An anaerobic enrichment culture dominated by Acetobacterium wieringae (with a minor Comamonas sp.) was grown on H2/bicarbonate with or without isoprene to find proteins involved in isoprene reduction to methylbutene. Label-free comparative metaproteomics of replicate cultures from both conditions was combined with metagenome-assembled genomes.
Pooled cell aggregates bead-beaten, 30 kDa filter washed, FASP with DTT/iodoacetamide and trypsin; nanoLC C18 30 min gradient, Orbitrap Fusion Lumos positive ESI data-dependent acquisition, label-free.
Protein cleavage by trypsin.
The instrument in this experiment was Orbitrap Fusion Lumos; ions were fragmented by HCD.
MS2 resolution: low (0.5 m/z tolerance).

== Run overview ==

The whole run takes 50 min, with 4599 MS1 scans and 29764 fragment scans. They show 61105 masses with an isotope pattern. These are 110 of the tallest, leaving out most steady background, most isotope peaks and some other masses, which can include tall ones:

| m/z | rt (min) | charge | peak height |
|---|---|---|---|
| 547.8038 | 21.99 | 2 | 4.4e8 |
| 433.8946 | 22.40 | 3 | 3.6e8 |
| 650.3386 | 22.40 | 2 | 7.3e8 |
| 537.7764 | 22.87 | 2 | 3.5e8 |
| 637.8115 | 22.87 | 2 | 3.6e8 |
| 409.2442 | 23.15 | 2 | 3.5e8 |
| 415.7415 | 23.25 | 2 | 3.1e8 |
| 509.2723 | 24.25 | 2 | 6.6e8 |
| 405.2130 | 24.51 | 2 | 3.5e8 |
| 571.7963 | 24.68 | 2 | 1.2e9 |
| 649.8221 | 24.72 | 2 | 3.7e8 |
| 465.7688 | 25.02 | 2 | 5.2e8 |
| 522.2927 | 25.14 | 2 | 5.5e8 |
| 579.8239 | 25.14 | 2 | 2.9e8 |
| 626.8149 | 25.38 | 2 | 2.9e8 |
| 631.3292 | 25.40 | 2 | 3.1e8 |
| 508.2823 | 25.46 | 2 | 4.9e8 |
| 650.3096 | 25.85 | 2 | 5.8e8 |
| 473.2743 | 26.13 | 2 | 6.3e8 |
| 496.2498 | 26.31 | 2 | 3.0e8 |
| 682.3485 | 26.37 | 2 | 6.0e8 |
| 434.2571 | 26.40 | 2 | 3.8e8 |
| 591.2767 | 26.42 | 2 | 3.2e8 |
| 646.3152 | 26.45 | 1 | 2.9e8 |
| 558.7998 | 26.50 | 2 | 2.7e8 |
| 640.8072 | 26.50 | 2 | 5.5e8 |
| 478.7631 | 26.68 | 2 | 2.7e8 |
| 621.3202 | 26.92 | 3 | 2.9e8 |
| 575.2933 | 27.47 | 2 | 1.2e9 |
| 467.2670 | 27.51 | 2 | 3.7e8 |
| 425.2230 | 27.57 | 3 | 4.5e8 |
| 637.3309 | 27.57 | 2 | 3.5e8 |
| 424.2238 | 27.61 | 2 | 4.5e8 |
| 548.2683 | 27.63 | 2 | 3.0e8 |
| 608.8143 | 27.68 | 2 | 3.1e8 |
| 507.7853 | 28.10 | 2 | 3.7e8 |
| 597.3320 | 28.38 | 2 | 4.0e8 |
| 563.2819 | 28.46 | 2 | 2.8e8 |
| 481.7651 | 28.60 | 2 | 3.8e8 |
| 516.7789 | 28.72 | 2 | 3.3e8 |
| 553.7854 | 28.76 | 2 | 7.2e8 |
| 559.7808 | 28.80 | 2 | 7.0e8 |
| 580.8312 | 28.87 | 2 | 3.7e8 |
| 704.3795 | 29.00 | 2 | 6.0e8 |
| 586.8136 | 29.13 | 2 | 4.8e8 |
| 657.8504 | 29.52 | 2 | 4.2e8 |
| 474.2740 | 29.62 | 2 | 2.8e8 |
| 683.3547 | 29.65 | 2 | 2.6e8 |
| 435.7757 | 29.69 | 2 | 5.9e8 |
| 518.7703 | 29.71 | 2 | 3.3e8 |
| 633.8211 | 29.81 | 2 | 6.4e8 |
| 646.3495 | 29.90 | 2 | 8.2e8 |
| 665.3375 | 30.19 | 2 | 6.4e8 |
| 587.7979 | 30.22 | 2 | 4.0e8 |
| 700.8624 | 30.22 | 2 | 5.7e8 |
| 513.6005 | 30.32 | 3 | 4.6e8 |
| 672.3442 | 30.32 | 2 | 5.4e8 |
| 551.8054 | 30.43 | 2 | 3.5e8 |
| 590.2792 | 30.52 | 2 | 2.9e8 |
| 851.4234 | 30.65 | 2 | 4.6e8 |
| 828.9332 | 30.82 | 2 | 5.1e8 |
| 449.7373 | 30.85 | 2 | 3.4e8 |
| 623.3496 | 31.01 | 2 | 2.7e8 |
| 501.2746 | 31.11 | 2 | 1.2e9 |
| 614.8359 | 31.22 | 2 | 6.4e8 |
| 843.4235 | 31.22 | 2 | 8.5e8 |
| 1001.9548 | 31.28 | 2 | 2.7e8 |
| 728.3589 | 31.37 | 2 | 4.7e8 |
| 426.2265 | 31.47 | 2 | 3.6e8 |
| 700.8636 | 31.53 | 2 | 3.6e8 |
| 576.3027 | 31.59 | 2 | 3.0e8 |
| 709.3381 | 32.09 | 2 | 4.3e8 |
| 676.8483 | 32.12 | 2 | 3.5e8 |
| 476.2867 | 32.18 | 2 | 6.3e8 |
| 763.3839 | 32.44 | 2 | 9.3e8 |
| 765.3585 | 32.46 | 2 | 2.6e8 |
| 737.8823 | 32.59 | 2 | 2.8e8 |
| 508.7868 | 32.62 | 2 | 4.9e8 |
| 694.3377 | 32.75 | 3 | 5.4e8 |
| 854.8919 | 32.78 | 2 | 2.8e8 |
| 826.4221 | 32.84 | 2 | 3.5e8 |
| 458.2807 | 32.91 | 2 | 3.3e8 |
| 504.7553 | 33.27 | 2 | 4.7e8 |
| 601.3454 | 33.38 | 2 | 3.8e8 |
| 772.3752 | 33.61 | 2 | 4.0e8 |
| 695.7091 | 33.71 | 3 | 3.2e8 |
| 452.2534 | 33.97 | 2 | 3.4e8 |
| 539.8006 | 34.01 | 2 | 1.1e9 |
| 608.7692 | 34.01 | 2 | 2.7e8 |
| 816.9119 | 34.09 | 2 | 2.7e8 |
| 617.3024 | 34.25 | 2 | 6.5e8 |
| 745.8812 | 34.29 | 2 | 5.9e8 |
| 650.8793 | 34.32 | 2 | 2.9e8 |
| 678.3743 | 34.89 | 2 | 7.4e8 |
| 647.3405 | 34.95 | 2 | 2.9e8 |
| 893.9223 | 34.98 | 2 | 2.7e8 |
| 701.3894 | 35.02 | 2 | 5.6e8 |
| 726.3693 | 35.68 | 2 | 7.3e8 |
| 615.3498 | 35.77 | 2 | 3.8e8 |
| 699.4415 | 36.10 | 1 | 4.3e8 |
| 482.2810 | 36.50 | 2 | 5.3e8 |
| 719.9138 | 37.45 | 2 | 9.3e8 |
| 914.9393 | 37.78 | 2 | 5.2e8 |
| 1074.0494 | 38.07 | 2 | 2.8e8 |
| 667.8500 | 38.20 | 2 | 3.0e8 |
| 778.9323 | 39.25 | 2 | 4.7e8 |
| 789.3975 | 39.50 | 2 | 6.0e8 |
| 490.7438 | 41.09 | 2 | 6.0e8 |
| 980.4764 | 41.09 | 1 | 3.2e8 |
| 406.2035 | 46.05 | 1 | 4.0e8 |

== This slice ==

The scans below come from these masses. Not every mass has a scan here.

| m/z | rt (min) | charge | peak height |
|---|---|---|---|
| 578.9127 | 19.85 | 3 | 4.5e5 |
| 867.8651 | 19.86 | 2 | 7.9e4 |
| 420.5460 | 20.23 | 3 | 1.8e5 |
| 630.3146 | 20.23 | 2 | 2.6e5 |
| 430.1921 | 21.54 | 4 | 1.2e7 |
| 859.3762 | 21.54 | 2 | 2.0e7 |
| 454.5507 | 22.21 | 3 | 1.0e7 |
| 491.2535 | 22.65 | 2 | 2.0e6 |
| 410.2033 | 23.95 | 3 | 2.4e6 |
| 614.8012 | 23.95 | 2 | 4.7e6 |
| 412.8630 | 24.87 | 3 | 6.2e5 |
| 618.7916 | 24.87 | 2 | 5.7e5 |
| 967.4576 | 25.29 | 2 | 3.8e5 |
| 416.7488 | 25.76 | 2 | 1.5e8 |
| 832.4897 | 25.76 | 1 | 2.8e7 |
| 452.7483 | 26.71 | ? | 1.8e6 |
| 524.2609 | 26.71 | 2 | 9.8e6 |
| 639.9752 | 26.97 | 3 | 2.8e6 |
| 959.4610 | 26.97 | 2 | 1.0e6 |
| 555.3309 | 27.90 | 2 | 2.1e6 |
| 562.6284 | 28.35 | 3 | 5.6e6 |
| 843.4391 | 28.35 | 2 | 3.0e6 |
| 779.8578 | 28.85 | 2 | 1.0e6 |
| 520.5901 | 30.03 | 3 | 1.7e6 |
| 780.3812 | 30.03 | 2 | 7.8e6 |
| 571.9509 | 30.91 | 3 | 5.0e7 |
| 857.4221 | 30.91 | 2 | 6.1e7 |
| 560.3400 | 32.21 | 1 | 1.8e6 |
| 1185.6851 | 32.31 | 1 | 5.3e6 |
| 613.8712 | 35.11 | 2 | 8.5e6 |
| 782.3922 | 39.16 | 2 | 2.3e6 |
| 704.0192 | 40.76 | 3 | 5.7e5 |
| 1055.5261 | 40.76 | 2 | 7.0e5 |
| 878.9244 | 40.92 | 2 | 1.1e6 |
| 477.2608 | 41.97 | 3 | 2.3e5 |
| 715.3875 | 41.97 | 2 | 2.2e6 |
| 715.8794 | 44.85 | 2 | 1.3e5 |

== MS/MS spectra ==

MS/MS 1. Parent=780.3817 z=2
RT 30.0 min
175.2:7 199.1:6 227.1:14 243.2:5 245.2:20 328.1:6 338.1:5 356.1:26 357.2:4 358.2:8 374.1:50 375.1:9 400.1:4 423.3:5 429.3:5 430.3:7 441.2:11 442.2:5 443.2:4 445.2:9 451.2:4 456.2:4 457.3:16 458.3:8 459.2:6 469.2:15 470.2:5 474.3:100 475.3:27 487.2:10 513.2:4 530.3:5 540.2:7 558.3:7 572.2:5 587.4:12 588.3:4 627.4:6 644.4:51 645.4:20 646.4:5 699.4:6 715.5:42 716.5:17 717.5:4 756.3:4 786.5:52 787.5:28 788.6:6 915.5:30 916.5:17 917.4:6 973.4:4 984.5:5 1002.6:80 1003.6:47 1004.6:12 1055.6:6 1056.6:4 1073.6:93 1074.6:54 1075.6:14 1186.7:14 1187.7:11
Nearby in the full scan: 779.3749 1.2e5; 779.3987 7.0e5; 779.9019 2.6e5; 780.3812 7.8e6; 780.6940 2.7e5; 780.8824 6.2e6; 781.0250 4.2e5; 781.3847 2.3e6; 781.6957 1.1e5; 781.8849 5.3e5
Putative IDs:
- EDEIASEAAGIPTTR [0.99]
Assignments:
* 175.2 = y(1)
* 474.3 = y(4)
* 587.4 = y(5)
* 644.4 = y(6)
* 715.5 = y(7)
* 358.2 = y(7)++
* 786.5 = y(8)
* 915.5 = y(9)
* 1002.6 = y(10)
* 1073.6 = y(11)
* 1186.7 = y(12)
* 245.2 = b(2)
* 374.1 = b(3)
* 487.2 = b(4)
* 558.3 = b(5)
* 973.4 = b(10)
* 456.2 = y(4)-H2O
* 457.3 = y(4)-NH3
* 984.5 = y(10)-H2O
* 1055.6 = y(11)-H2O
* 227.1 = b(2)-H2O
* 356.1 = b(3)-H2O
* 469.2 = b(4)-H2O
* 540.2 = b(5)-H2O
* 756.3 = b(7)-H2O
* 530.3 = a(5)
* 375.1 = b(3) isotope
* 475.3 = y(4) isotope
* 588.3 = y(5) isotope
* 716.5 = y(7) isotope
* 787.5 = y(8) isotope
* 916.5 = y(9) isotope
* 1003.6 = y(10) isotope
* 1074.6 = y(11) isotope
* 1187.7 = y(12) isotope

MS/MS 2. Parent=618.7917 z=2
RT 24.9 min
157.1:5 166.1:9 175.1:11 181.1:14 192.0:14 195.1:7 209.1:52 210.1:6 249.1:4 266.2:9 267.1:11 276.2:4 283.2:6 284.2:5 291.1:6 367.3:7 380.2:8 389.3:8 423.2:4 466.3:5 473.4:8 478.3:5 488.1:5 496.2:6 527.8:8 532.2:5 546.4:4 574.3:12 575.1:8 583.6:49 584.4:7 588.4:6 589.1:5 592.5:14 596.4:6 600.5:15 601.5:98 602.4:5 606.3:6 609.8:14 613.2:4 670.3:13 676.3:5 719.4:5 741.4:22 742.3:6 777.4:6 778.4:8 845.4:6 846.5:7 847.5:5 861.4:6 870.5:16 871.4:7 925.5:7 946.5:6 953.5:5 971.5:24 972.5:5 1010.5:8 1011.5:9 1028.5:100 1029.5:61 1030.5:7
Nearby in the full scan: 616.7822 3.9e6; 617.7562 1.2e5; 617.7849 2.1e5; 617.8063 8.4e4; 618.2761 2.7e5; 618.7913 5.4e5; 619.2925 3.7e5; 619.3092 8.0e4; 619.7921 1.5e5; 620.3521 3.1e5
Putative IDs:
- AHGTEAGFYGAR [0.99]
Assignments:
* 175.1 = y(1)
* 466.3 = y(4)
* 613.2 = y(5)
* 670.3 = y(6)
* 741.4 = y(7)
* 870.5 = y(8)
* 971.5 = y(9)
* 1028.5 = y(10)
* 583.6 = y(11)++
* 209.1 = b(2)
* 266.2 = b(3)
* 367.3 = b(4)
* 496.2 = b(5)
* 157.1 = y(1)-H2O
* 953.5 = y(9)-H2O
* 1010.5 = y(10)-H2O
* 1011.5 = y(10)-NH3
* 574.3 = y(11)-H2O++
* 478.3 = b(5)-H2O
* 606.3 = b(7)-H2O
* 181.1 = a(2)
* 609.8 = precursor-H2O++
* 742.3 = y(7) isotope
* 871.4 = y(8) isotope
* 972.5 = y(9) isotope
* 1029.5 = y(10) isotope

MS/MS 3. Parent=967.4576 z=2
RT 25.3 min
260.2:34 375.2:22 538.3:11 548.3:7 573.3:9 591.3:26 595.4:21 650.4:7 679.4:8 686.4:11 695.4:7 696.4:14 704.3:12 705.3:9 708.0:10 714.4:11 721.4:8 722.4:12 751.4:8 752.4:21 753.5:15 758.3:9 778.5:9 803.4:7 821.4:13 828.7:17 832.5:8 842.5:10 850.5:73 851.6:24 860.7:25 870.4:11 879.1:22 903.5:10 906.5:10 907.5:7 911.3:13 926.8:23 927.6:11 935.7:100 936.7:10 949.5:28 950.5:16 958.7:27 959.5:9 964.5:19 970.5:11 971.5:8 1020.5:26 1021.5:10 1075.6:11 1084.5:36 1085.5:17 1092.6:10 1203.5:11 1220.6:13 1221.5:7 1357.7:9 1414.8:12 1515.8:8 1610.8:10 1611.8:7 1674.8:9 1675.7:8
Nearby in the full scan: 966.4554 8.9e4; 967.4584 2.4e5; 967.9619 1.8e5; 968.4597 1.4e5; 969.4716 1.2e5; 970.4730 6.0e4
Putative IDs:
- ITGM(+15.99)TGHQQNPGTGYDLK [0.99]
Assignments:
* 260.2 = y(2)
* 375.2 = y(3)
* 538.3 = y(4)
* 595.4 = y(5)
* 753.5 = y(7)
* 850.5 = y(8)
* 964.5 = y(9)
* 1092.6 = y(10)
* 1357.7 = y(12)
* 1414.8 = y(13)
* 708.0 = y(13)++
* 1515.8 = y(14)
* 758.3 = y(14)++
* 860.7 = y(16)++
* 911.3 = y(17)++
* 714.4 = b(7)
* 842.5 = b(8)
* 970.5 = b(9)
* 1084.5 = b(10)
* 591.3 = b(11)++
* 1674.8 = b(16)
* 832.5 = y(8)-H2O
* 1075.6 = y(10)-NH3
* 686.4 = a(7)
* 696.4 = y(6) or b(7)-H2O
* 1220.6 = y(11) or b(12)-H2O
* 958.7 = precursor-H2O++
* 851.6 = y(8) isotope
* 971.5 = b(9) isotope
* 1085.5 = b(10) isotope
* 1675.7 = b(16) isotope

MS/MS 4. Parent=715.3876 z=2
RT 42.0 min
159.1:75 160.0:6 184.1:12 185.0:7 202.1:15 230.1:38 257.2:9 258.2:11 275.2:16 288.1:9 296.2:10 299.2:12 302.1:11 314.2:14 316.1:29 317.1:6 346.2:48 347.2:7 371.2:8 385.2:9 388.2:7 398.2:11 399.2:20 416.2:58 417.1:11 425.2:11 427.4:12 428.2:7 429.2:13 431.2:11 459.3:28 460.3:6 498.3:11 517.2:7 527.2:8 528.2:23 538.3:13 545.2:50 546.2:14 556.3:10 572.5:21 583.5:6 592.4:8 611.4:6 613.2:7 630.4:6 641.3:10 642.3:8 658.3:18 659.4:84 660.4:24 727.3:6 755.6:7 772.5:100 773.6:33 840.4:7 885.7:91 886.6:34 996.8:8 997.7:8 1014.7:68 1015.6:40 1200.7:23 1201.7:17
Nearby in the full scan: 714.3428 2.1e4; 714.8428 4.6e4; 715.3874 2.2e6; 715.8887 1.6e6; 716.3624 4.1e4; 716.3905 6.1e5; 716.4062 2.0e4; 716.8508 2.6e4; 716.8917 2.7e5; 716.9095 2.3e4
Putative IDs:
- NDWEIISLIAQK [0.99]
Assignments:
* 275.2 = y(2)
* 346.2 = y(3)
* 459.3 = y(4)
* 572.5 = y(5)
* 659.4 = y(6)
* 772.5 = y(7)
* 885.7 = y(8)
* 1014.7 = y(9)
* 1200.7 = y(10)
* 230.1 = b(2)
* 416.2 = b(3)
* 545.2 = b(4)
* 658.3 = b(5)
* 257.2 = y(2)-H2O
* 258.2 = y(2)-NH3
* 755.6 = y(7)-NH3
* 398.2 = b(3)-H2O
* 399.2 = b(3)-NH3
* 527.2 = b(4)-H2O
* 528.2 = b(4)-NH3
* 641.3 = b(5)-NH3
* 840.4 = b(7)-H2O
* 202.1 = a(2)
* 388.2 = a(3)
* 517.2 = a(4)
* 630.4 = a(5)
* 159.1 = imm W
* 417.1 = b(3) isotope
* 460.3 = y(4) isotope
* 546.2 = b(4) isotope
* 660.4 = y(6) isotope
* 773.6 = y(7) isotope
* 886.6 = y(8) isotope
* 1015.6 = y(9) isotope
* 1201.7 = y(10) isotope

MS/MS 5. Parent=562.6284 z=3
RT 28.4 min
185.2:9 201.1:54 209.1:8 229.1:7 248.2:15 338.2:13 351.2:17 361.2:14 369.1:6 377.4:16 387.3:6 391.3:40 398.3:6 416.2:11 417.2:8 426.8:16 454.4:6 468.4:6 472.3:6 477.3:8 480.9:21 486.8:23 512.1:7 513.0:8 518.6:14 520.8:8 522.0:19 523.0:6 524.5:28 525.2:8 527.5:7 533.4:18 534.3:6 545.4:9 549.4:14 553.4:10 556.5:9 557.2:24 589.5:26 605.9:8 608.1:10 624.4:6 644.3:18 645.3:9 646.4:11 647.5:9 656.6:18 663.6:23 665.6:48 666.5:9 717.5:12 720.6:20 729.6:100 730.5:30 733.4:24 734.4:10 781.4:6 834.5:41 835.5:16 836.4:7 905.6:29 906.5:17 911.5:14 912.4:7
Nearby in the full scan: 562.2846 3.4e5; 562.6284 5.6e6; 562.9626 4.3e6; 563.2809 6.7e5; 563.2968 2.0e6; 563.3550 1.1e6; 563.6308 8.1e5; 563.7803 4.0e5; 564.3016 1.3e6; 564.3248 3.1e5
Putative IDs:
- DIKDTAHATSIGDLTK [0.99]
Assignments:
* 248.2 = y(2)
* 361.2 = y(3)
* 533.4 = y(5)
* 646.4 = y(6)
* 733.4 = y(7)
* 834.5 = y(8)
* 905.6 = y(9)
* 522.0 = y(10)++
* 608.1 = y(12)++
* 665.6 = y(13)++
* 729.6 = y(14)++
* 229.1 = b(2)
* 472.3 = b(4)
* 644.3 = b(6)
* 781.4 = b(7)
* 391.3 = b(7)++
* 426.8 = b(8)++
* 477.3 = b(9)++
* 520.8 = b(10)++
* 605.9 = b(12)++
* 663.6 = b(13)++
* 513.0 = y(10)-H2O++
* 454.4 = b(4)-H2O
* 468.4 = b(9)-H2O++
* 201.1 = a(2)
* 545.4 = a(5)
* 534.3 = y(5) isotope
* 645.3 = b(6) isotope
* 734.4 = y(7) isotope
* 835.5 = y(8) isotope
* 906.5 = y(9) isotope

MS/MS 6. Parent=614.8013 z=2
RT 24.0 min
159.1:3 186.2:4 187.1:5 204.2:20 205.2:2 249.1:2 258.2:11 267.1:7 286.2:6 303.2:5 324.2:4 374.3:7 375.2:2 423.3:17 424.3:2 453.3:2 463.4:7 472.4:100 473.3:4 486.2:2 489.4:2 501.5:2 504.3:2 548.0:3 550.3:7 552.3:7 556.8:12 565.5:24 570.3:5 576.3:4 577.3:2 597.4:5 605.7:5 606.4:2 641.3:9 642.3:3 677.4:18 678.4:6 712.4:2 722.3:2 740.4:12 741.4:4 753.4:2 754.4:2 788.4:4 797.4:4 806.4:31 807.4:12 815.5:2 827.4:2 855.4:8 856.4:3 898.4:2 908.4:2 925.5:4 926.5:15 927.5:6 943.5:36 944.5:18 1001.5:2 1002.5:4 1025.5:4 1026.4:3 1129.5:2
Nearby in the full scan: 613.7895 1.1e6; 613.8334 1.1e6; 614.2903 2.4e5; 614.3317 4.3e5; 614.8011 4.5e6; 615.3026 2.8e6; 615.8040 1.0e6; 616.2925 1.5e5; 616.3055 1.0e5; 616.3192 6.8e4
Putative IDs:
- VWHETSDAVGK [0.99]
Assignments:
* 204.2 = y(2)
* 303.2 = y(3)
* 374.3 = y(4)
* 489.4 = y(5)
* 576.3 = y(6)
* 677.4 = y(7)
* 806.4 = y(8)
* 943.5 = y(9)
* 472.4 = y(9)++
* 1129.5 = y(10)
* 565.5 = y(10)++
* 286.2 = b(2)
* 423.3 = b(3)
* 552.3 = b(4)
* 740.4 = b(6)
* 855.4 = b(7)
* 926.5 = b(8)
* 1025.5 = b(9)
* 186.2 = y(2)-H2O
* 187.1 = y(2)-NH3
* 788.4 = y(8)-H2O
* 925.5 = y(9)-H2O
* 722.3 = b(6)-H2O
* 908.4 = b(8)-H2O
* 258.2 = a(2)
* 712.4 = a(6)
* 827.4 = a(7)
* 159.1 = imm W
* 375.2 = y(4) isotope
* 424.3 = b(3) isotope
* 577.3 = y(6) isotope
* 678.4 = y(7) isotope
* 741.4 = b(6) isotope
* 807.4 = y(8) isotope
* 856.4 = b(7) isotope
* 927.5 = b(8) isotope
* 944.5 = y(9) isotope
* 1026.4 = b(9) isotope

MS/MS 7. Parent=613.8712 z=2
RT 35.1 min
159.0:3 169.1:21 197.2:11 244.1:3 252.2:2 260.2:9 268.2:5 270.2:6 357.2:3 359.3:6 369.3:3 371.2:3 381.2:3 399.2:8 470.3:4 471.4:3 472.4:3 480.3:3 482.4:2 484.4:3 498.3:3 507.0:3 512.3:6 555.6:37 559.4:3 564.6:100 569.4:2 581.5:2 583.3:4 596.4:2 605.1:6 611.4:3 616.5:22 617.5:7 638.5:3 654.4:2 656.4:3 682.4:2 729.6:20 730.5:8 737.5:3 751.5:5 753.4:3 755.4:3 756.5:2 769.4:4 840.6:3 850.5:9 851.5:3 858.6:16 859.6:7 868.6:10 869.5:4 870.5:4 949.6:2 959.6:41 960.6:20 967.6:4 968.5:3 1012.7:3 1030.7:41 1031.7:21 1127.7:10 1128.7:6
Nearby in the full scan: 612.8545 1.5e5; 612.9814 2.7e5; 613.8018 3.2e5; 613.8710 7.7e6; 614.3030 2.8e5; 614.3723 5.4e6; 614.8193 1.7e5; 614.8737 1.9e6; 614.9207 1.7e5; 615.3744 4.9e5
Putative IDs:
- VPATELGSIVIK [0.99]
Assignments:
* 260.2 = y(2)
* 359.3 = y(3)
* 472.4 = y(4)
* 559.4 = y(5)
* 616.5 = y(6)
* 729.6 = y(7)
* 858.6 = y(8)
* 959.6 = y(9)
* 1030.7 = y(10)
* 1127.7 = y(11)
* 564.6 = y(11)++
* 197.2 = b(2)
* 268.2 = b(3)
* 369.3 = b(4)
* 498.3 = b(5)
* 611.4 = b(6)
* 755.4 = b(8)
* 868.6 = b(9)
* 967.6 = b(10)
* 1012.7 = y(10)-H2O
* 555.6 = y(11)-H2O++
* 480.3 = b(5)-H2O
* 737.5 = b(8)-H2O
* 850.5 = b(9)-H2O
* 949.6 = b(10)-H2O
* 169.1 = a(2)
* 470.3 = a(5)
* 605.1 = precursor-H2O++
* 617.5 = y(6) isotope
* 730.5 = y(7) isotope
* 851.5 = b(9)-H2O isotope
* 859.6 = y(8) isotope
* 869.5 = b(9) isotope
* 960.6 = y(9) isotope
* 968.5 = b(10) isotope
* 1031.7 = y(10) isotope
* 1128.7 = y(11) isotope

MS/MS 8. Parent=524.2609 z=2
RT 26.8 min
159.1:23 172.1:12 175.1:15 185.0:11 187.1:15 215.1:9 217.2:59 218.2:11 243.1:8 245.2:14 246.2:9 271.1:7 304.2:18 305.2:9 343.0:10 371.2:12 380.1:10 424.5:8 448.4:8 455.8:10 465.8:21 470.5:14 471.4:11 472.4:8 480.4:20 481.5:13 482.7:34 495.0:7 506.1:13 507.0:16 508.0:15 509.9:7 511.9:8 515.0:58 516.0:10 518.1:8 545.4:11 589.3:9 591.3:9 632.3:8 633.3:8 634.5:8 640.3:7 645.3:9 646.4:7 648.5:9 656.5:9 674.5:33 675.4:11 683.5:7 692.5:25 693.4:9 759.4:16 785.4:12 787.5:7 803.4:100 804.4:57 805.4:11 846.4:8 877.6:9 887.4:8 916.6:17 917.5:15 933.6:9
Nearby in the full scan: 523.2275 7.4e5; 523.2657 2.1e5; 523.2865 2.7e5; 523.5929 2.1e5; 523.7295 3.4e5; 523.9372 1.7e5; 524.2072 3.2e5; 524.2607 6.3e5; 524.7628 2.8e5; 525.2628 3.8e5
Putative IDs: no confident match

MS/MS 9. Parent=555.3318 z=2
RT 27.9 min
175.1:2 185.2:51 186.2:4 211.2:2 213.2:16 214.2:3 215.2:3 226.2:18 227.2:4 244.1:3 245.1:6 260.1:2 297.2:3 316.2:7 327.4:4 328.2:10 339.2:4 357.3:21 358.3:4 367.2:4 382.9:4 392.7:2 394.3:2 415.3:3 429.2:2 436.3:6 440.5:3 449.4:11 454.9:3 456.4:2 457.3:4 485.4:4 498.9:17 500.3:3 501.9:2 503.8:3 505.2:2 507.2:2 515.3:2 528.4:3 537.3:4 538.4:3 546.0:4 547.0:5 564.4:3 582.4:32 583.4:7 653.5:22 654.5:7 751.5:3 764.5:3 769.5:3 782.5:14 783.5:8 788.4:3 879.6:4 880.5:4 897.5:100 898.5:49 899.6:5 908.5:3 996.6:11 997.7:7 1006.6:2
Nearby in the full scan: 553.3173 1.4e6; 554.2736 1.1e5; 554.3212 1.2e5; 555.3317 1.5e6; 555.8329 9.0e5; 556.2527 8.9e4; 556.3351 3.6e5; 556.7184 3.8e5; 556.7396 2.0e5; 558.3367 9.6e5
Putative IDs:
- LVDEAPKPLK [0.99]
Assignments:
* 357.3 = y(3)
* 485.4 = y(4)
* 582.4 = y(5)
* 653.5 = y(6)
* 782.5 = y(7)
* 897.5 = y(8)
* 449.4 = y(8)++
* 996.6 = y(9)
* 498.9 = y(9)++
* 213.2 = b(2)
* 328.2 = b(3)
* 457.3 = b(4)
* 528.4 = b(5)
* 764.5 = y(7)-H2O
* 879.6 = y(8)-H2O
* 185.2 = a(2)
* 429.2 = a(4)
* 500.3 = a(5)
* 358.3 = y(3) isotope
* 583.4 = y(5) isotope
* 654.5 = y(6) isotope
* 783.5 = y(7) isotope
* 898.5 = y(8) isotope
* 997.7 = y(9) isotope

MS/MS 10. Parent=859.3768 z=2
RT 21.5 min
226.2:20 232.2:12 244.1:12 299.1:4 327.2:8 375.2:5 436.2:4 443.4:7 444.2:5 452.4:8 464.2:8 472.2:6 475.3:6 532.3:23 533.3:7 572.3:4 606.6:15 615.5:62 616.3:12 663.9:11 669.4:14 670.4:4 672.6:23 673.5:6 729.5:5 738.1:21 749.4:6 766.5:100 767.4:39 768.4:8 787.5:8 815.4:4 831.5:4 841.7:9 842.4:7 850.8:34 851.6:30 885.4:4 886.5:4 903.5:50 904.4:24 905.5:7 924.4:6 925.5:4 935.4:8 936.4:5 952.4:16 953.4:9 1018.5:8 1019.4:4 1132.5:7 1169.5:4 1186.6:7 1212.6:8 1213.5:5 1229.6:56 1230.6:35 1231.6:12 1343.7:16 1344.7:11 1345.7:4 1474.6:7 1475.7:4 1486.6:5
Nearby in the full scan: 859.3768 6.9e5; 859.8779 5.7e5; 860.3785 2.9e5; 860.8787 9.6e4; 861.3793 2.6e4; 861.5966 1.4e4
Putative IDs:
- GSVMNPNDHPHGGGEGR [0.99]
Assignments:
* 232.2 = y(2)
* 475.3 = y(5)
* 532.3 = y(6)
* 669.4 = y(7)
* 766.5 = y(8)
* 903.5 = y(9)
* 452.4 = y(9)++
* 1018.5 = y(10)
* 1132.5 = y(11)
* 1229.6 = y(12)
* 615.5 = y(12)++
* 1343.7 = y(13)
* 672.6 = y(13)++
* 1474.6 = y(14)
* 738.1 = y(14)++
* 787.5 = y(15)++
* 244.1 = b(3)
* 375.2 = b(4)
* 815.4 = b(8)
* 952.4 = b(9)
* 1186.6 = b(11)
* 1486.6 = b(15)
* 749.4 = y(8)-NH3
* 885.4 = y(9)-H2O
* 1212.6 = y(12)-NH3
* 226.2 = b(3)-H2O
* 472.2 = b(5)-NH3
* 935.4 = b(9)-NH3
* 1169.5 = b(11)-NH3
* 924.4 = a(9)
* 850.8 = precursor-H2O++
* 533.3 = y(6) isotope
* 670.4 = y(7) isotope
* 767.4 = y(8) isotope
* 904.4 = y(9) isotope
* 936.4 = b(9)-NH3 isotope
* 953.4 = b(9) isotope
* 1019.4 = y(10) isotope
* 1213.5 = y(12)-NH3 isotope
* 1230.6 = y(12) isotope
* 1344.7 = y(13) isotope
* 1475.7 = y(14) isotope

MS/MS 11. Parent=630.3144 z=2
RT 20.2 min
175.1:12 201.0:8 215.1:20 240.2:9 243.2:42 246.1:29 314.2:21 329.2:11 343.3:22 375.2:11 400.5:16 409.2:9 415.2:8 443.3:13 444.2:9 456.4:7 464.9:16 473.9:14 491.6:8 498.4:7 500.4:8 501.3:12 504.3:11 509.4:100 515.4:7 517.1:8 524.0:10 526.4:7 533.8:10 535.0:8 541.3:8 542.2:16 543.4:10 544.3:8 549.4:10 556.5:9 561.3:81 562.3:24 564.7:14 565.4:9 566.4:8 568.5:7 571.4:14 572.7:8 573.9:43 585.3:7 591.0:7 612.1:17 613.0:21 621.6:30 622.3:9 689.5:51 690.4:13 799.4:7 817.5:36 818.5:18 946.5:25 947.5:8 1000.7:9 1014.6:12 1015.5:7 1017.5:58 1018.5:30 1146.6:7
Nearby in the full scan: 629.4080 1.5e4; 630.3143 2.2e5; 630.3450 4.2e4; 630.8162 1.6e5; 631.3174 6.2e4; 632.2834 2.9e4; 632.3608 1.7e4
Putative IDs:
- LEAEQKGEEAR [0.99]
Assignments:
* 175.1 = y(1)
* 246.1 = y(2)
* 375.2 = y(3)
* 504.3 = y(4)
* 561.3 = y(5)
* 689.5 = y(6)
* 817.5 = y(7)
* 409.2 = y(7)++
* 946.5 = y(8)
* 473.9 = y(8)++
* 1017.5 = y(9)
* 509.4 = y(9)++
* 1146.6 = y(10)
* 573.9 = y(10)++
* 243.2 = b(2)
* 314.2 = b(3)
* 443.3 = b(4)
* 571.4 = b(5)
* 1014.6 = b(9)
* 799.4 = y(7)-H2O
* 215.1 = a(2)
* 415.2 = a(4)
* 621.6 = precursor-H2O++
* 562.3 = y(5) isotope
* 690.4 = y(6) isotope
* 818.5 = y(7) isotope
* 947.5 = y(8) isotope
* 1015.5 = b(9) isotope
* 1018.5 = y(9) isotope

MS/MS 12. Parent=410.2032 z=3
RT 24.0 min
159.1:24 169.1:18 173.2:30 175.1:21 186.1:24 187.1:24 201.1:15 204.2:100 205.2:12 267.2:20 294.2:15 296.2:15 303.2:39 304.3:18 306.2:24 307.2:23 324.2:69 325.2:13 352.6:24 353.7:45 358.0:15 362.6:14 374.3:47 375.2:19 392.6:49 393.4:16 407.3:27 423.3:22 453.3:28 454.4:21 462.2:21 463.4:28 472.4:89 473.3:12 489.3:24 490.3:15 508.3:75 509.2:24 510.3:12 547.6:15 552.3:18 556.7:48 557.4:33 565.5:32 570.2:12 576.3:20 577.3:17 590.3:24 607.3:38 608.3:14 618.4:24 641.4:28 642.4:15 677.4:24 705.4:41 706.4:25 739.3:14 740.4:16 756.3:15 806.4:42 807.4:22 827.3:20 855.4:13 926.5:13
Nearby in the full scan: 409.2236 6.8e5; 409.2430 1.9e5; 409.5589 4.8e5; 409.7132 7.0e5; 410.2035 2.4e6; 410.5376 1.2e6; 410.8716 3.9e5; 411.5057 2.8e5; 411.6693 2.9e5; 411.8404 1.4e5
Same neutral mass as scan 6, in a different charge state and at about the same time. Shared peaks include that scan's y(3), y(4), y(5), y(6), y(7), y(8), y(9)++ and y(10)++.
Putative IDs:
- VWHETSDAVGK [0.99]
Assignments:
* 204.2 = y(2)
* 303.2 = y(3)
* 374.3 = y(4)
* 489.3 = y(5)
* 576.3 = y(6)
* 677.4 = y(7)
* 806.4 = y(8)
* 472.4 = y(9)++
* 565.5 = y(10)++
* 423.3 = b(3)
* 552.3 = b(4)
* 740.4 = b(6)
* 855.4 = b(7)
* 926.5 = b(8)
* 186.1 = y(2)-H2O
* 159.1 = imm W
* 807.4 = y(8) isotope

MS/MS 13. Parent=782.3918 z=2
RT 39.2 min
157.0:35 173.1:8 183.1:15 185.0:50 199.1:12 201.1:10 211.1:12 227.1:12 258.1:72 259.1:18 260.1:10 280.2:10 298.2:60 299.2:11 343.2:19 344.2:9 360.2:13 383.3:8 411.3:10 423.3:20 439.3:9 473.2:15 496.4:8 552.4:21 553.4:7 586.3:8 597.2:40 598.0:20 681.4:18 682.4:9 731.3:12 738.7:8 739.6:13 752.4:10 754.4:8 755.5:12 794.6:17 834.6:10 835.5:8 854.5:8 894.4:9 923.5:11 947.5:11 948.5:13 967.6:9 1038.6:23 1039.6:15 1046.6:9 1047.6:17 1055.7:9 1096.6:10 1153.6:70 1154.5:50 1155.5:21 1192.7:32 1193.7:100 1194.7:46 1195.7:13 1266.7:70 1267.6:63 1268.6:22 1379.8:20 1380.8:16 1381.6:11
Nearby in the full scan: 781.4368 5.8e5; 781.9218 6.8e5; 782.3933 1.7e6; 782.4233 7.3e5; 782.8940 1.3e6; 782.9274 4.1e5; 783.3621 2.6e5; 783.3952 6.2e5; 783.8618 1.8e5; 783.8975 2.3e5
Putative IDs:
- SPIIDDEIEEYLK [0.99]
Assignments:
* 423.3 = y(3)
* 552.4 = y(4)
* 681.4 = y(5)
* 794.6 = y(6)
* 923.5 = y(7)
* 1038.6 = y(8)
* 1153.6 = y(9)
* 1266.7 = y(10)
* 1379.8 = y(11)
* 185.0 = b(2)
* 298.2 = b(3)
* 411.3 = b(4)
* 280.2 = b(3)-H2O
* 752.4 = b(7)-H2O
* 157.0 = a(2)
* 383.3 = a(4)
* 553.4 = y(4) isotope
* 682.4 = y(5) isotope
* 1039.6 = y(8) isotope
* 1154.5 = y(9) isotope
* 1267.6 = y(10) isotope
* 1380.8 = y(11) isotope

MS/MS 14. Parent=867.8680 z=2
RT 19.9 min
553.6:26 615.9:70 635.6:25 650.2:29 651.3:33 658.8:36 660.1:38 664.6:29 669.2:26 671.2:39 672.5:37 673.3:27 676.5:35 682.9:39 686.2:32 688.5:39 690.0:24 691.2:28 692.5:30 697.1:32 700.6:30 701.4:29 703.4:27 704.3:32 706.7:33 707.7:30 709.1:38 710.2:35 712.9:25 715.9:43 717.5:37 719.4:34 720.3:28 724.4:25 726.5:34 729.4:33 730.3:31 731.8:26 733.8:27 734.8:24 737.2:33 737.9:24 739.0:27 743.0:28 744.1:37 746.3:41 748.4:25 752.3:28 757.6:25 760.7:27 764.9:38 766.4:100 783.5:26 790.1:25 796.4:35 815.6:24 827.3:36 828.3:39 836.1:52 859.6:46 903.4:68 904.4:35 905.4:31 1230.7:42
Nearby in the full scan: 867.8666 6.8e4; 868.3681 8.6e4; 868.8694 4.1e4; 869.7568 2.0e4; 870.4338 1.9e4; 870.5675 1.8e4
Relative to scan 10, the neutral mass is about 16.98 Da heavier. Recurring here: that scan's y(7), y(8), y(9) and y(12)++.
Putative IDs:
- GSVM(+15.99)NPN(+0.98)DHPHGGGEGR [0.90]
Assignments:
* 669.2 = y(7)
* 766.4 = y(8)
* 903.4 = y(9)
* 1230.7 = y(12)
* 615.9 = y(12)++
* 717.5 = b(7)
* 748.4 = y(8)-H2O
* 904.4 = y(9) isotope

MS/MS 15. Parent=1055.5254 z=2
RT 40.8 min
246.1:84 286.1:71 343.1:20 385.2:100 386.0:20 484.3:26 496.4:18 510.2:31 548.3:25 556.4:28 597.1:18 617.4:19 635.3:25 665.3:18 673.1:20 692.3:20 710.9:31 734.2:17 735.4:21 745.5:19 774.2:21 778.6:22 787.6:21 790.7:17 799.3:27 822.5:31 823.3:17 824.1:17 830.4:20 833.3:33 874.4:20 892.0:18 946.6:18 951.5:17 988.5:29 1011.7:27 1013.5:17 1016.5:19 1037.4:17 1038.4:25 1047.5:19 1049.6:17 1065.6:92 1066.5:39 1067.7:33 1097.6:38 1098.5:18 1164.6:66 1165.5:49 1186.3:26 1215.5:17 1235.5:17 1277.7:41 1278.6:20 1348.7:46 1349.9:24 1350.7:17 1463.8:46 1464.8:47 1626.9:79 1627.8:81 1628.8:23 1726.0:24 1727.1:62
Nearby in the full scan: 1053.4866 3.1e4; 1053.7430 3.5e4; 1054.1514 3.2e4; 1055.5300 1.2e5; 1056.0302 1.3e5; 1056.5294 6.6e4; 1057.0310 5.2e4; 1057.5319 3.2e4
Putative IDs:
- ADVVVYDALVNESFLNDAR [0.99]
Assignments:
* 246.1 = y(2)
* 735.4 = y(6)
* 822.5 = y(7)
* 951.5 = y(8)
* 1065.6 = y(9)
* 1164.6 = y(10)
* 1277.7 = y(11)
* 1348.7 = y(12)
* 1463.8 = y(13)
* 1626.9 = y(14)
* 1726.0 = y(15)
* 286.1 = b(3)
* 385.2 = b(4)
* 484.3 = b(5)
* 833.3 = b(8)
* 946.6 = b(9)
* 343.1 = y(3)-H2O
* 386.0 = b(4) isotope
* 1066.5 = y(9) isotope
* 1165.5 = y(10) isotope
* 1278.6 = y(11) isotope
* 1464.8 = y(13) isotope
* 1627.8 = y(14) isotope

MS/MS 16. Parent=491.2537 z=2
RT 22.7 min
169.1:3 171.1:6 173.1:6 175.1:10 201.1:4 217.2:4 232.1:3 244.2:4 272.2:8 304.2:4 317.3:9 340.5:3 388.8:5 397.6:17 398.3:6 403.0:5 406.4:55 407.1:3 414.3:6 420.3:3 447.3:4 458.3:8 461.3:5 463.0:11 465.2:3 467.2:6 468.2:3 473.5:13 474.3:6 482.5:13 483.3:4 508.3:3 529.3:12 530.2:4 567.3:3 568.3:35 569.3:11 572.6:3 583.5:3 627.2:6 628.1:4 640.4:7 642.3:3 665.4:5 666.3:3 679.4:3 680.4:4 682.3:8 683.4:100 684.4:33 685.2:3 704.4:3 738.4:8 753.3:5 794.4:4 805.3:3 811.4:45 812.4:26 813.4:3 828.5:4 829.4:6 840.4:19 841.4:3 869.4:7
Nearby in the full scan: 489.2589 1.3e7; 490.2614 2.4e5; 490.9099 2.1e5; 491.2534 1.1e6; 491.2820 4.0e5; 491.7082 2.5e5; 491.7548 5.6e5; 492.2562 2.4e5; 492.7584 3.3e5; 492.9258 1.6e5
Putative IDs:
- GLKDTYER [0.99]
Assignments:
* 175.1 = y(1)
* 304.2 = y(2)
* 467.2 = y(3)
* 568.3 = y(4)
* 683.4 = y(5)
* 811.4 = y(6)
* 406.4 = y(6)++
* 463.0 = y(7)++
* 171.1 = b(2)
* 414.3 = b(4)
* 665.4 = y(5)-H2O
* 794.4 = y(6)-NH3
* 482.5 = precursor-H2O++
* 569.3 = y(4) isotope
* 684.4 = y(5) isotope
* 812.4 = y(6) isotope

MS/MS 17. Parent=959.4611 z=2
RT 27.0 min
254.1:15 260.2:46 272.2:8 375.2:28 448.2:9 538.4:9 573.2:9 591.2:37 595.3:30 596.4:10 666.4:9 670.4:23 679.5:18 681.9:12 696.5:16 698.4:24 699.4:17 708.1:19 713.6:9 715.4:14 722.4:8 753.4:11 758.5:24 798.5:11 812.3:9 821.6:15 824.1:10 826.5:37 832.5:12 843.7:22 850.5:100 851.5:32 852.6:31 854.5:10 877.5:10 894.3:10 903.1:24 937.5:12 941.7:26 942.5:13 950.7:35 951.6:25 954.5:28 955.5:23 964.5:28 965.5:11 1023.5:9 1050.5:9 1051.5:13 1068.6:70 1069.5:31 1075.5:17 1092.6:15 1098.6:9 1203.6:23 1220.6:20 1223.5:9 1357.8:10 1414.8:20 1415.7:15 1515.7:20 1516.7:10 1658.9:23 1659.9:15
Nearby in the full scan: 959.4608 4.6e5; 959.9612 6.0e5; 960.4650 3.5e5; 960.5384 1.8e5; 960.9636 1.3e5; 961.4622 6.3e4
Relative to scan 3, the neutral mass is about 15.99 Da lighter. Shared peaks include that scan's y(7), y(8), y(9), y(10), y(12), y(13), y(13)++ and y(14)++. Shifted by that mass, divided by the ion's charge: that scan's b(7) to 698.4, b(8) to 826.5, b(9) to 954.5, b(10) to 1068.6, y(17)++ to 903.1.
Putative IDs:
- ITGMTGHQQNPGTGYDLK [0.99]
Assignments:
* 260.2 = y(2)
* 375.2 = y(3)
* 538.4 = y(4)
* 595.3 = y(5)
* 696.5 = y(6)
* 753.4 = y(7)
* 850.5 = y(8)
* 964.5 = y(9)
* 1092.6 = y(10)
* 1220.6 = y(11)
* 1357.8 = y(12)
* 679.5 = y(12)++
* 1414.8 = y(13)
* 708.1 = y(13)++
* 758.5 = y(14)++
* 824.1 = y(15)++
* 903.1 = y(17)++
* 272.2 = b(3)
* 698.4 = b(7)
* 826.5 = b(8)
* 954.5 = b(9)
* 1068.6 = b(10)
* 832.5 = y(8)-H2O
* 1075.5 = y(10)-NH3
* 1203.6 = y(11)-NH3
* 254.1 = b(3)-H2O
* 937.5 = b(9)-NH3
* 1050.5 = b(10)-H2O
* 1051.5 = b(10)-NH3
* 798.5 = a(8)
* 670.4 = a(7) or y(12)-H2O++
* 1515.7 = y(14) or a(15)
* 950.7 = precursor-H2O++
* 596.4 = y(5) isotope
* 851.5 = y(8) isotope
* 965.5 = y(9) isotope
* 1069.5 = b(10) isotope
* 1415.7 = y(13) isotope

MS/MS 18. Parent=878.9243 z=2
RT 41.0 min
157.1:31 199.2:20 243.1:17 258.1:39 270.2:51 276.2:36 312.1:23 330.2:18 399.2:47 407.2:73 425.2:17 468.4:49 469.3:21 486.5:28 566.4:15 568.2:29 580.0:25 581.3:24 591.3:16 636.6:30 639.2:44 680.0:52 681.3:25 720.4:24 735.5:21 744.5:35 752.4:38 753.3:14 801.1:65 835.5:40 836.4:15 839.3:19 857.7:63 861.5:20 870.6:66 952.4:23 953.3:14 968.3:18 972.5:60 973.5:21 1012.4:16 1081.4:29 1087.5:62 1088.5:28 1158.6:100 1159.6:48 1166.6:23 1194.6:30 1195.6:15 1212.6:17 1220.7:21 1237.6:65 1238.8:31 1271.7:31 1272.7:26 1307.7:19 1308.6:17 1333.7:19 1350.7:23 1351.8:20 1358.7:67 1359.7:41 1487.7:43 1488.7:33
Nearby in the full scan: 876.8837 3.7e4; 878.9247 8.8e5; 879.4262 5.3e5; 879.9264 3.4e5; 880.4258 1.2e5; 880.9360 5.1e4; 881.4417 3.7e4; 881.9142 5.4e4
Putative IDs:
- (+43.01)-LIESIADHDEAIMEK [0.85]
Assignments:
* 276.2 = y(2)
* 407.2 = y(3)
* 591.3 = y(5)
* 720.4 = y(6)
* 835.5 = y(7)
* 972.5 = y(8)
* 1087.5 = y(9)
* 1158.6 = y(10)
* 580.0 = y(10)++
* 1271.7 = y(11)
* 636.6 = y(11)++
* 1358.7 = y(12)
* 680.0 = y(12)++
* 1487.7 = y(13)
* 744.5 = y(13)++
* 801.1 = y(14)++
* 157.1 = b(1)
* 270.2 = b(2)
* 399.2 = b(3)
* 1166.6 = b(10)
* 1237.6 = b(11)
* 1350.7 = b(12)
* 735.5 = y(13)-H2O++
* 468.4 = b(4)-H2O
* 581.3 = b(5)-H2O
* 469.3 = b(4)-H2O isotope
* 836.4 = y(7) isotope
* 973.5 = y(8) isotope
* 1088.5 = y(9) isotope
* 1159.6 = y(10) isotope
* 1238.8 = b(11) isotope
* 1272.7 = y(11) isotope
* 1351.8 = b(12) isotope
* 1359.7 = y(12) isotope
* 1488.7 = y(13) isotope

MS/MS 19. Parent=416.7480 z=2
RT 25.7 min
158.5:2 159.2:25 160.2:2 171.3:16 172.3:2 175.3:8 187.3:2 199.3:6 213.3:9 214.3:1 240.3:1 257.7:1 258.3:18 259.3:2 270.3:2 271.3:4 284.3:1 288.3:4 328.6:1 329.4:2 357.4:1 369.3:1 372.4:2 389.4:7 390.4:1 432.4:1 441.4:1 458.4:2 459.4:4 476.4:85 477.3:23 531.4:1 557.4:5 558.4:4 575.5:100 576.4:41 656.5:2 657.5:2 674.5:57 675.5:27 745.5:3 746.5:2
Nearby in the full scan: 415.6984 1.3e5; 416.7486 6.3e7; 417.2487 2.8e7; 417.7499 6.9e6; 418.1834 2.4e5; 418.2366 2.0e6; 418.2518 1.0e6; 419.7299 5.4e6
Putative IDs:
- SAVVSTIR [0.99]
Assignments:
* 175.3 = y(1)
* 288.3 = y(2)
* 389.4 = y(3)
* 476.4 = y(4)
* 575.5 = y(5)
* 674.5 = y(6)
* 745.5 = y(7)
* 159.2 = b(2)
* 258.3 = b(3)
* 357.4 = b(4)
* 270.3 = y(2)-H2O
* 271.3 = y(2)-NH3
* 372.4 = y(3)-NH3
* 458.4 = y(4)-H2O
* 459.4 = y(4)-NH3
* 557.4 = y(5)-H2O
* 390.4 = y(3) isotope
* 477.3 = y(4) isotope
* 576.4 = y(5) isotope
* 675.5 = y(6) isotope
* 746.5 = y(7) isotope

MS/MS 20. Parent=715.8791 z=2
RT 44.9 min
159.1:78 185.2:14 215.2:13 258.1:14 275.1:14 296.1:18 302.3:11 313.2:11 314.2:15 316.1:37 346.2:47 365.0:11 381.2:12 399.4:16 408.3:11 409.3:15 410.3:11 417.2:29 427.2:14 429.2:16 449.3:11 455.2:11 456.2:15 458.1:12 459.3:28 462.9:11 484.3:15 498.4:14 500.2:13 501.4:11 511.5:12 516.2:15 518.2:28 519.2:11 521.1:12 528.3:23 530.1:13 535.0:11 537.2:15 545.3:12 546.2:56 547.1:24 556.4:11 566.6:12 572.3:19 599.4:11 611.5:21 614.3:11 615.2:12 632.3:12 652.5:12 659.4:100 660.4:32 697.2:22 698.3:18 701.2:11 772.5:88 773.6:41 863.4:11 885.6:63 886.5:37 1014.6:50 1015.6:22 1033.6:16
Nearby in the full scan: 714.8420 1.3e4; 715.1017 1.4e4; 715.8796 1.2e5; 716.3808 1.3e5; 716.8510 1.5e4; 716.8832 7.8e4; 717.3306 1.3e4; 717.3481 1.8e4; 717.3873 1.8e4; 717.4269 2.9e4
Against scan 4, this peptide measures about 0.98 Da heavier. Recurring here: that scan's y(2), y(3), y(4), y(5), y(6), y(7), y(8) and y(9).
Putative IDs:
- N(+0.98)DWEIISLIAQK [0.98]
Assignments:
* 275.1 = y(2)
* 346.2 = y(3)
* 459.3 = y(4)
* 572.3 = y(5)
* 659.4 = y(6)
* 772.5 = y(7)
* 885.6 = y(8)
* 1014.6 = y(9)
* 417.2 = b(3)
* 546.2 = b(4)
* 518.2 = a(4)
* 159.1 = imm W
* 547.1 = b(4) isotope
* 660.4 = y(6) isotope
* 773.6 = y(7) isotope
* 886.5 = y(8) isotope
* 1015.6 = y(9) isotope

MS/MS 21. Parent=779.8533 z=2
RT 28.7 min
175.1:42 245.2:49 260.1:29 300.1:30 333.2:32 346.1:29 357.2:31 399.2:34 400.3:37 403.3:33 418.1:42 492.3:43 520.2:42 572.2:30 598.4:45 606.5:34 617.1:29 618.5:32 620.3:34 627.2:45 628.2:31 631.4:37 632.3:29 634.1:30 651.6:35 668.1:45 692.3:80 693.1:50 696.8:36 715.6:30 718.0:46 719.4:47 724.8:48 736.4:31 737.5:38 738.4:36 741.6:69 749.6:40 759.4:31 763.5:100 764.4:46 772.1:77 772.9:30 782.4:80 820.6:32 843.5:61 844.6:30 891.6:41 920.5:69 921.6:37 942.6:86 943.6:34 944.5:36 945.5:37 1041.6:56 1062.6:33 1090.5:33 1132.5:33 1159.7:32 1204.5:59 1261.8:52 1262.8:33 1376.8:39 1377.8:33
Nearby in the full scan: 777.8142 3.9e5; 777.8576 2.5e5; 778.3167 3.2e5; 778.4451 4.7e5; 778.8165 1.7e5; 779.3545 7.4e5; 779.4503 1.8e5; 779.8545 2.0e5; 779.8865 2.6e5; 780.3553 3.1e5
Putative IDs: unassigned

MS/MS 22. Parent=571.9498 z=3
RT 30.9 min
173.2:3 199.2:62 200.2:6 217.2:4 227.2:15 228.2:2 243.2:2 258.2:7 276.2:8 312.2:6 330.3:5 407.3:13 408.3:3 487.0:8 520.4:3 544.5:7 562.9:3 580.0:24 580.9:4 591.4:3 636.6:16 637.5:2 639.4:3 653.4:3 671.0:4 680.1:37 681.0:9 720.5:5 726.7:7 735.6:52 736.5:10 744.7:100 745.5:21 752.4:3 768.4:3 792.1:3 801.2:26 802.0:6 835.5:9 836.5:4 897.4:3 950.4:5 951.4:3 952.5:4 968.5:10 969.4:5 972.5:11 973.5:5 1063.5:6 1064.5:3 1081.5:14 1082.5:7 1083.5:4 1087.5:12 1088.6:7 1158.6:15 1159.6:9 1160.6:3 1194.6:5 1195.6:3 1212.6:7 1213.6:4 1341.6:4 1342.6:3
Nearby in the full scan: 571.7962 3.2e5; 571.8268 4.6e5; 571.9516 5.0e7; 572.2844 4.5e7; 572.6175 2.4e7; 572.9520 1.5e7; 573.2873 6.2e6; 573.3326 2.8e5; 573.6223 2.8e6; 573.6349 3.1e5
Compared with scan 18, the neutral mass is about 43.01 Da lighter. Shared peaks include scan 18's y(8), y(9), y(10), y(10)++, y(11)++, y(12)++, y(13)++ and y(14)++. Moved by the same mass: that scan's b(2) to 227.2, b(11) to 1194.6.
Putative IDs:
- LIESIADHDEAIMEK [0.99]
Assignments:
* 276.2 = y(2)
* 407.3 = y(3)
* 520.4 = y(4)
* 591.4 = y(5)
* 720.5 = y(6)
* 835.5 = y(7)
* 972.5 = y(8)
* 487.0 = y(8)++
* 1087.5 = y(9)
* 544.5 = y(9)++
* 1158.6 = y(10)
* 580.0 = y(10)++
* 636.6 = y(11)++
* 680.1 = y(12)++
* 744.7 = y(13)++
* 801.2 = y(14)++
* 227.2 = b(2)
* 1194.6 = b(11)
* 258.2 = y(2)-H2O
* 1341.6 = y(12)-NH3
* 735.6 = y(13)-H2O++
* 199.2 = a(2)
* 408.3 = y(3) isotope
* 836.5 = y(7) isotope
* 973.5 = y(8) isotope
* 1088.6 = y(9) isotope
* 1159.6 = y(10) isotope
* 1195.6 = b(11) isotope
* 1342.6 = y(12)-NH3 isotope

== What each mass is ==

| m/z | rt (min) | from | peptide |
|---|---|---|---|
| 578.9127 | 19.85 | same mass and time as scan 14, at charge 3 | GSVM(+15.99)NPN(+0.98)DHPHGGGEGR |
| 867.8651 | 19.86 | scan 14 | GSVM(+15.99)NPN(+0.98)DHPHGGGEGR |
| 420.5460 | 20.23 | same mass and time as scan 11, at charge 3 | LEAEQKGEEAR |
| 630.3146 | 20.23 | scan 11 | LEAEQKGEEAR |
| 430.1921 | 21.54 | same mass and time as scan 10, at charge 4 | GSVMNPNDHPHGGGEGR |
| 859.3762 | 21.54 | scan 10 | GSVMNPNDHPHGGGEGR |
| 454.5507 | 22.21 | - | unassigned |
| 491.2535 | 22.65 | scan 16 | GLKDTYER |
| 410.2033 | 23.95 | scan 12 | VWHETSDAVGK |
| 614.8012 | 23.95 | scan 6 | VWHETSDAVGK |
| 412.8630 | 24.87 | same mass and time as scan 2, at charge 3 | AHGTEAGFYGAR |
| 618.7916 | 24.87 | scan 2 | AHGTEAGFYGAR |
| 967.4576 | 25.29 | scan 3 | ITGM(+15.99)TGHQQNPGTGYDLK |
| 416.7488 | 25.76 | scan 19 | SAVVSTIR |
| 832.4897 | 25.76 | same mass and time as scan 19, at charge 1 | SAVVSTIR |
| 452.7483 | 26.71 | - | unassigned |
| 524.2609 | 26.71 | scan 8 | unassigned |
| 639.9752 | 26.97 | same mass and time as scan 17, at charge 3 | ITGMTGHQQNPGTGYDLK |
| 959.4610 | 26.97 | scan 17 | ITGMTGHQQNPGTGYDLK |
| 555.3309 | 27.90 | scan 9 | LVDEAPKPLK |
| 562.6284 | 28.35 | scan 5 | DIKDTAHATSIGDLTK |
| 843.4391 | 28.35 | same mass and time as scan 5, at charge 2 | DIKDTAHATSIGDLTK |
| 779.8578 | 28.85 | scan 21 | unassigned |
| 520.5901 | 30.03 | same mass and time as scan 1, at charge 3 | EDEIASEAAGIPTTR |
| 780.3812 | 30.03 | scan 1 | EDEIASEAAGIPTTR |
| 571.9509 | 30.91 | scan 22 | LIESIADHDEAIMEK |
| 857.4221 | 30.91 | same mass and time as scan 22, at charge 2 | LIESIADHDEAIMEK |
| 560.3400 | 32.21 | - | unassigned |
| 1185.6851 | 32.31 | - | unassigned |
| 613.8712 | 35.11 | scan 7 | VPATELGSIVIK |
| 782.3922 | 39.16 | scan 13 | SPIIDDEIEEYLK |
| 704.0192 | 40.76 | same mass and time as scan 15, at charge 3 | ADVVVYDALVNESFLNDAR |
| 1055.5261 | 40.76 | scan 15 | ADVVVYDALVNESFLNDAR |
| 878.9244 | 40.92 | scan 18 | (+43.01)-LIESIADHDEAIMEK |
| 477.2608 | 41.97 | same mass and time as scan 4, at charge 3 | NDWEIISLIAQK |
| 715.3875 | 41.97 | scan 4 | NDWEIISLIAQK |
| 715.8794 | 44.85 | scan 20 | N(+0.98)DWEIISLIAQK |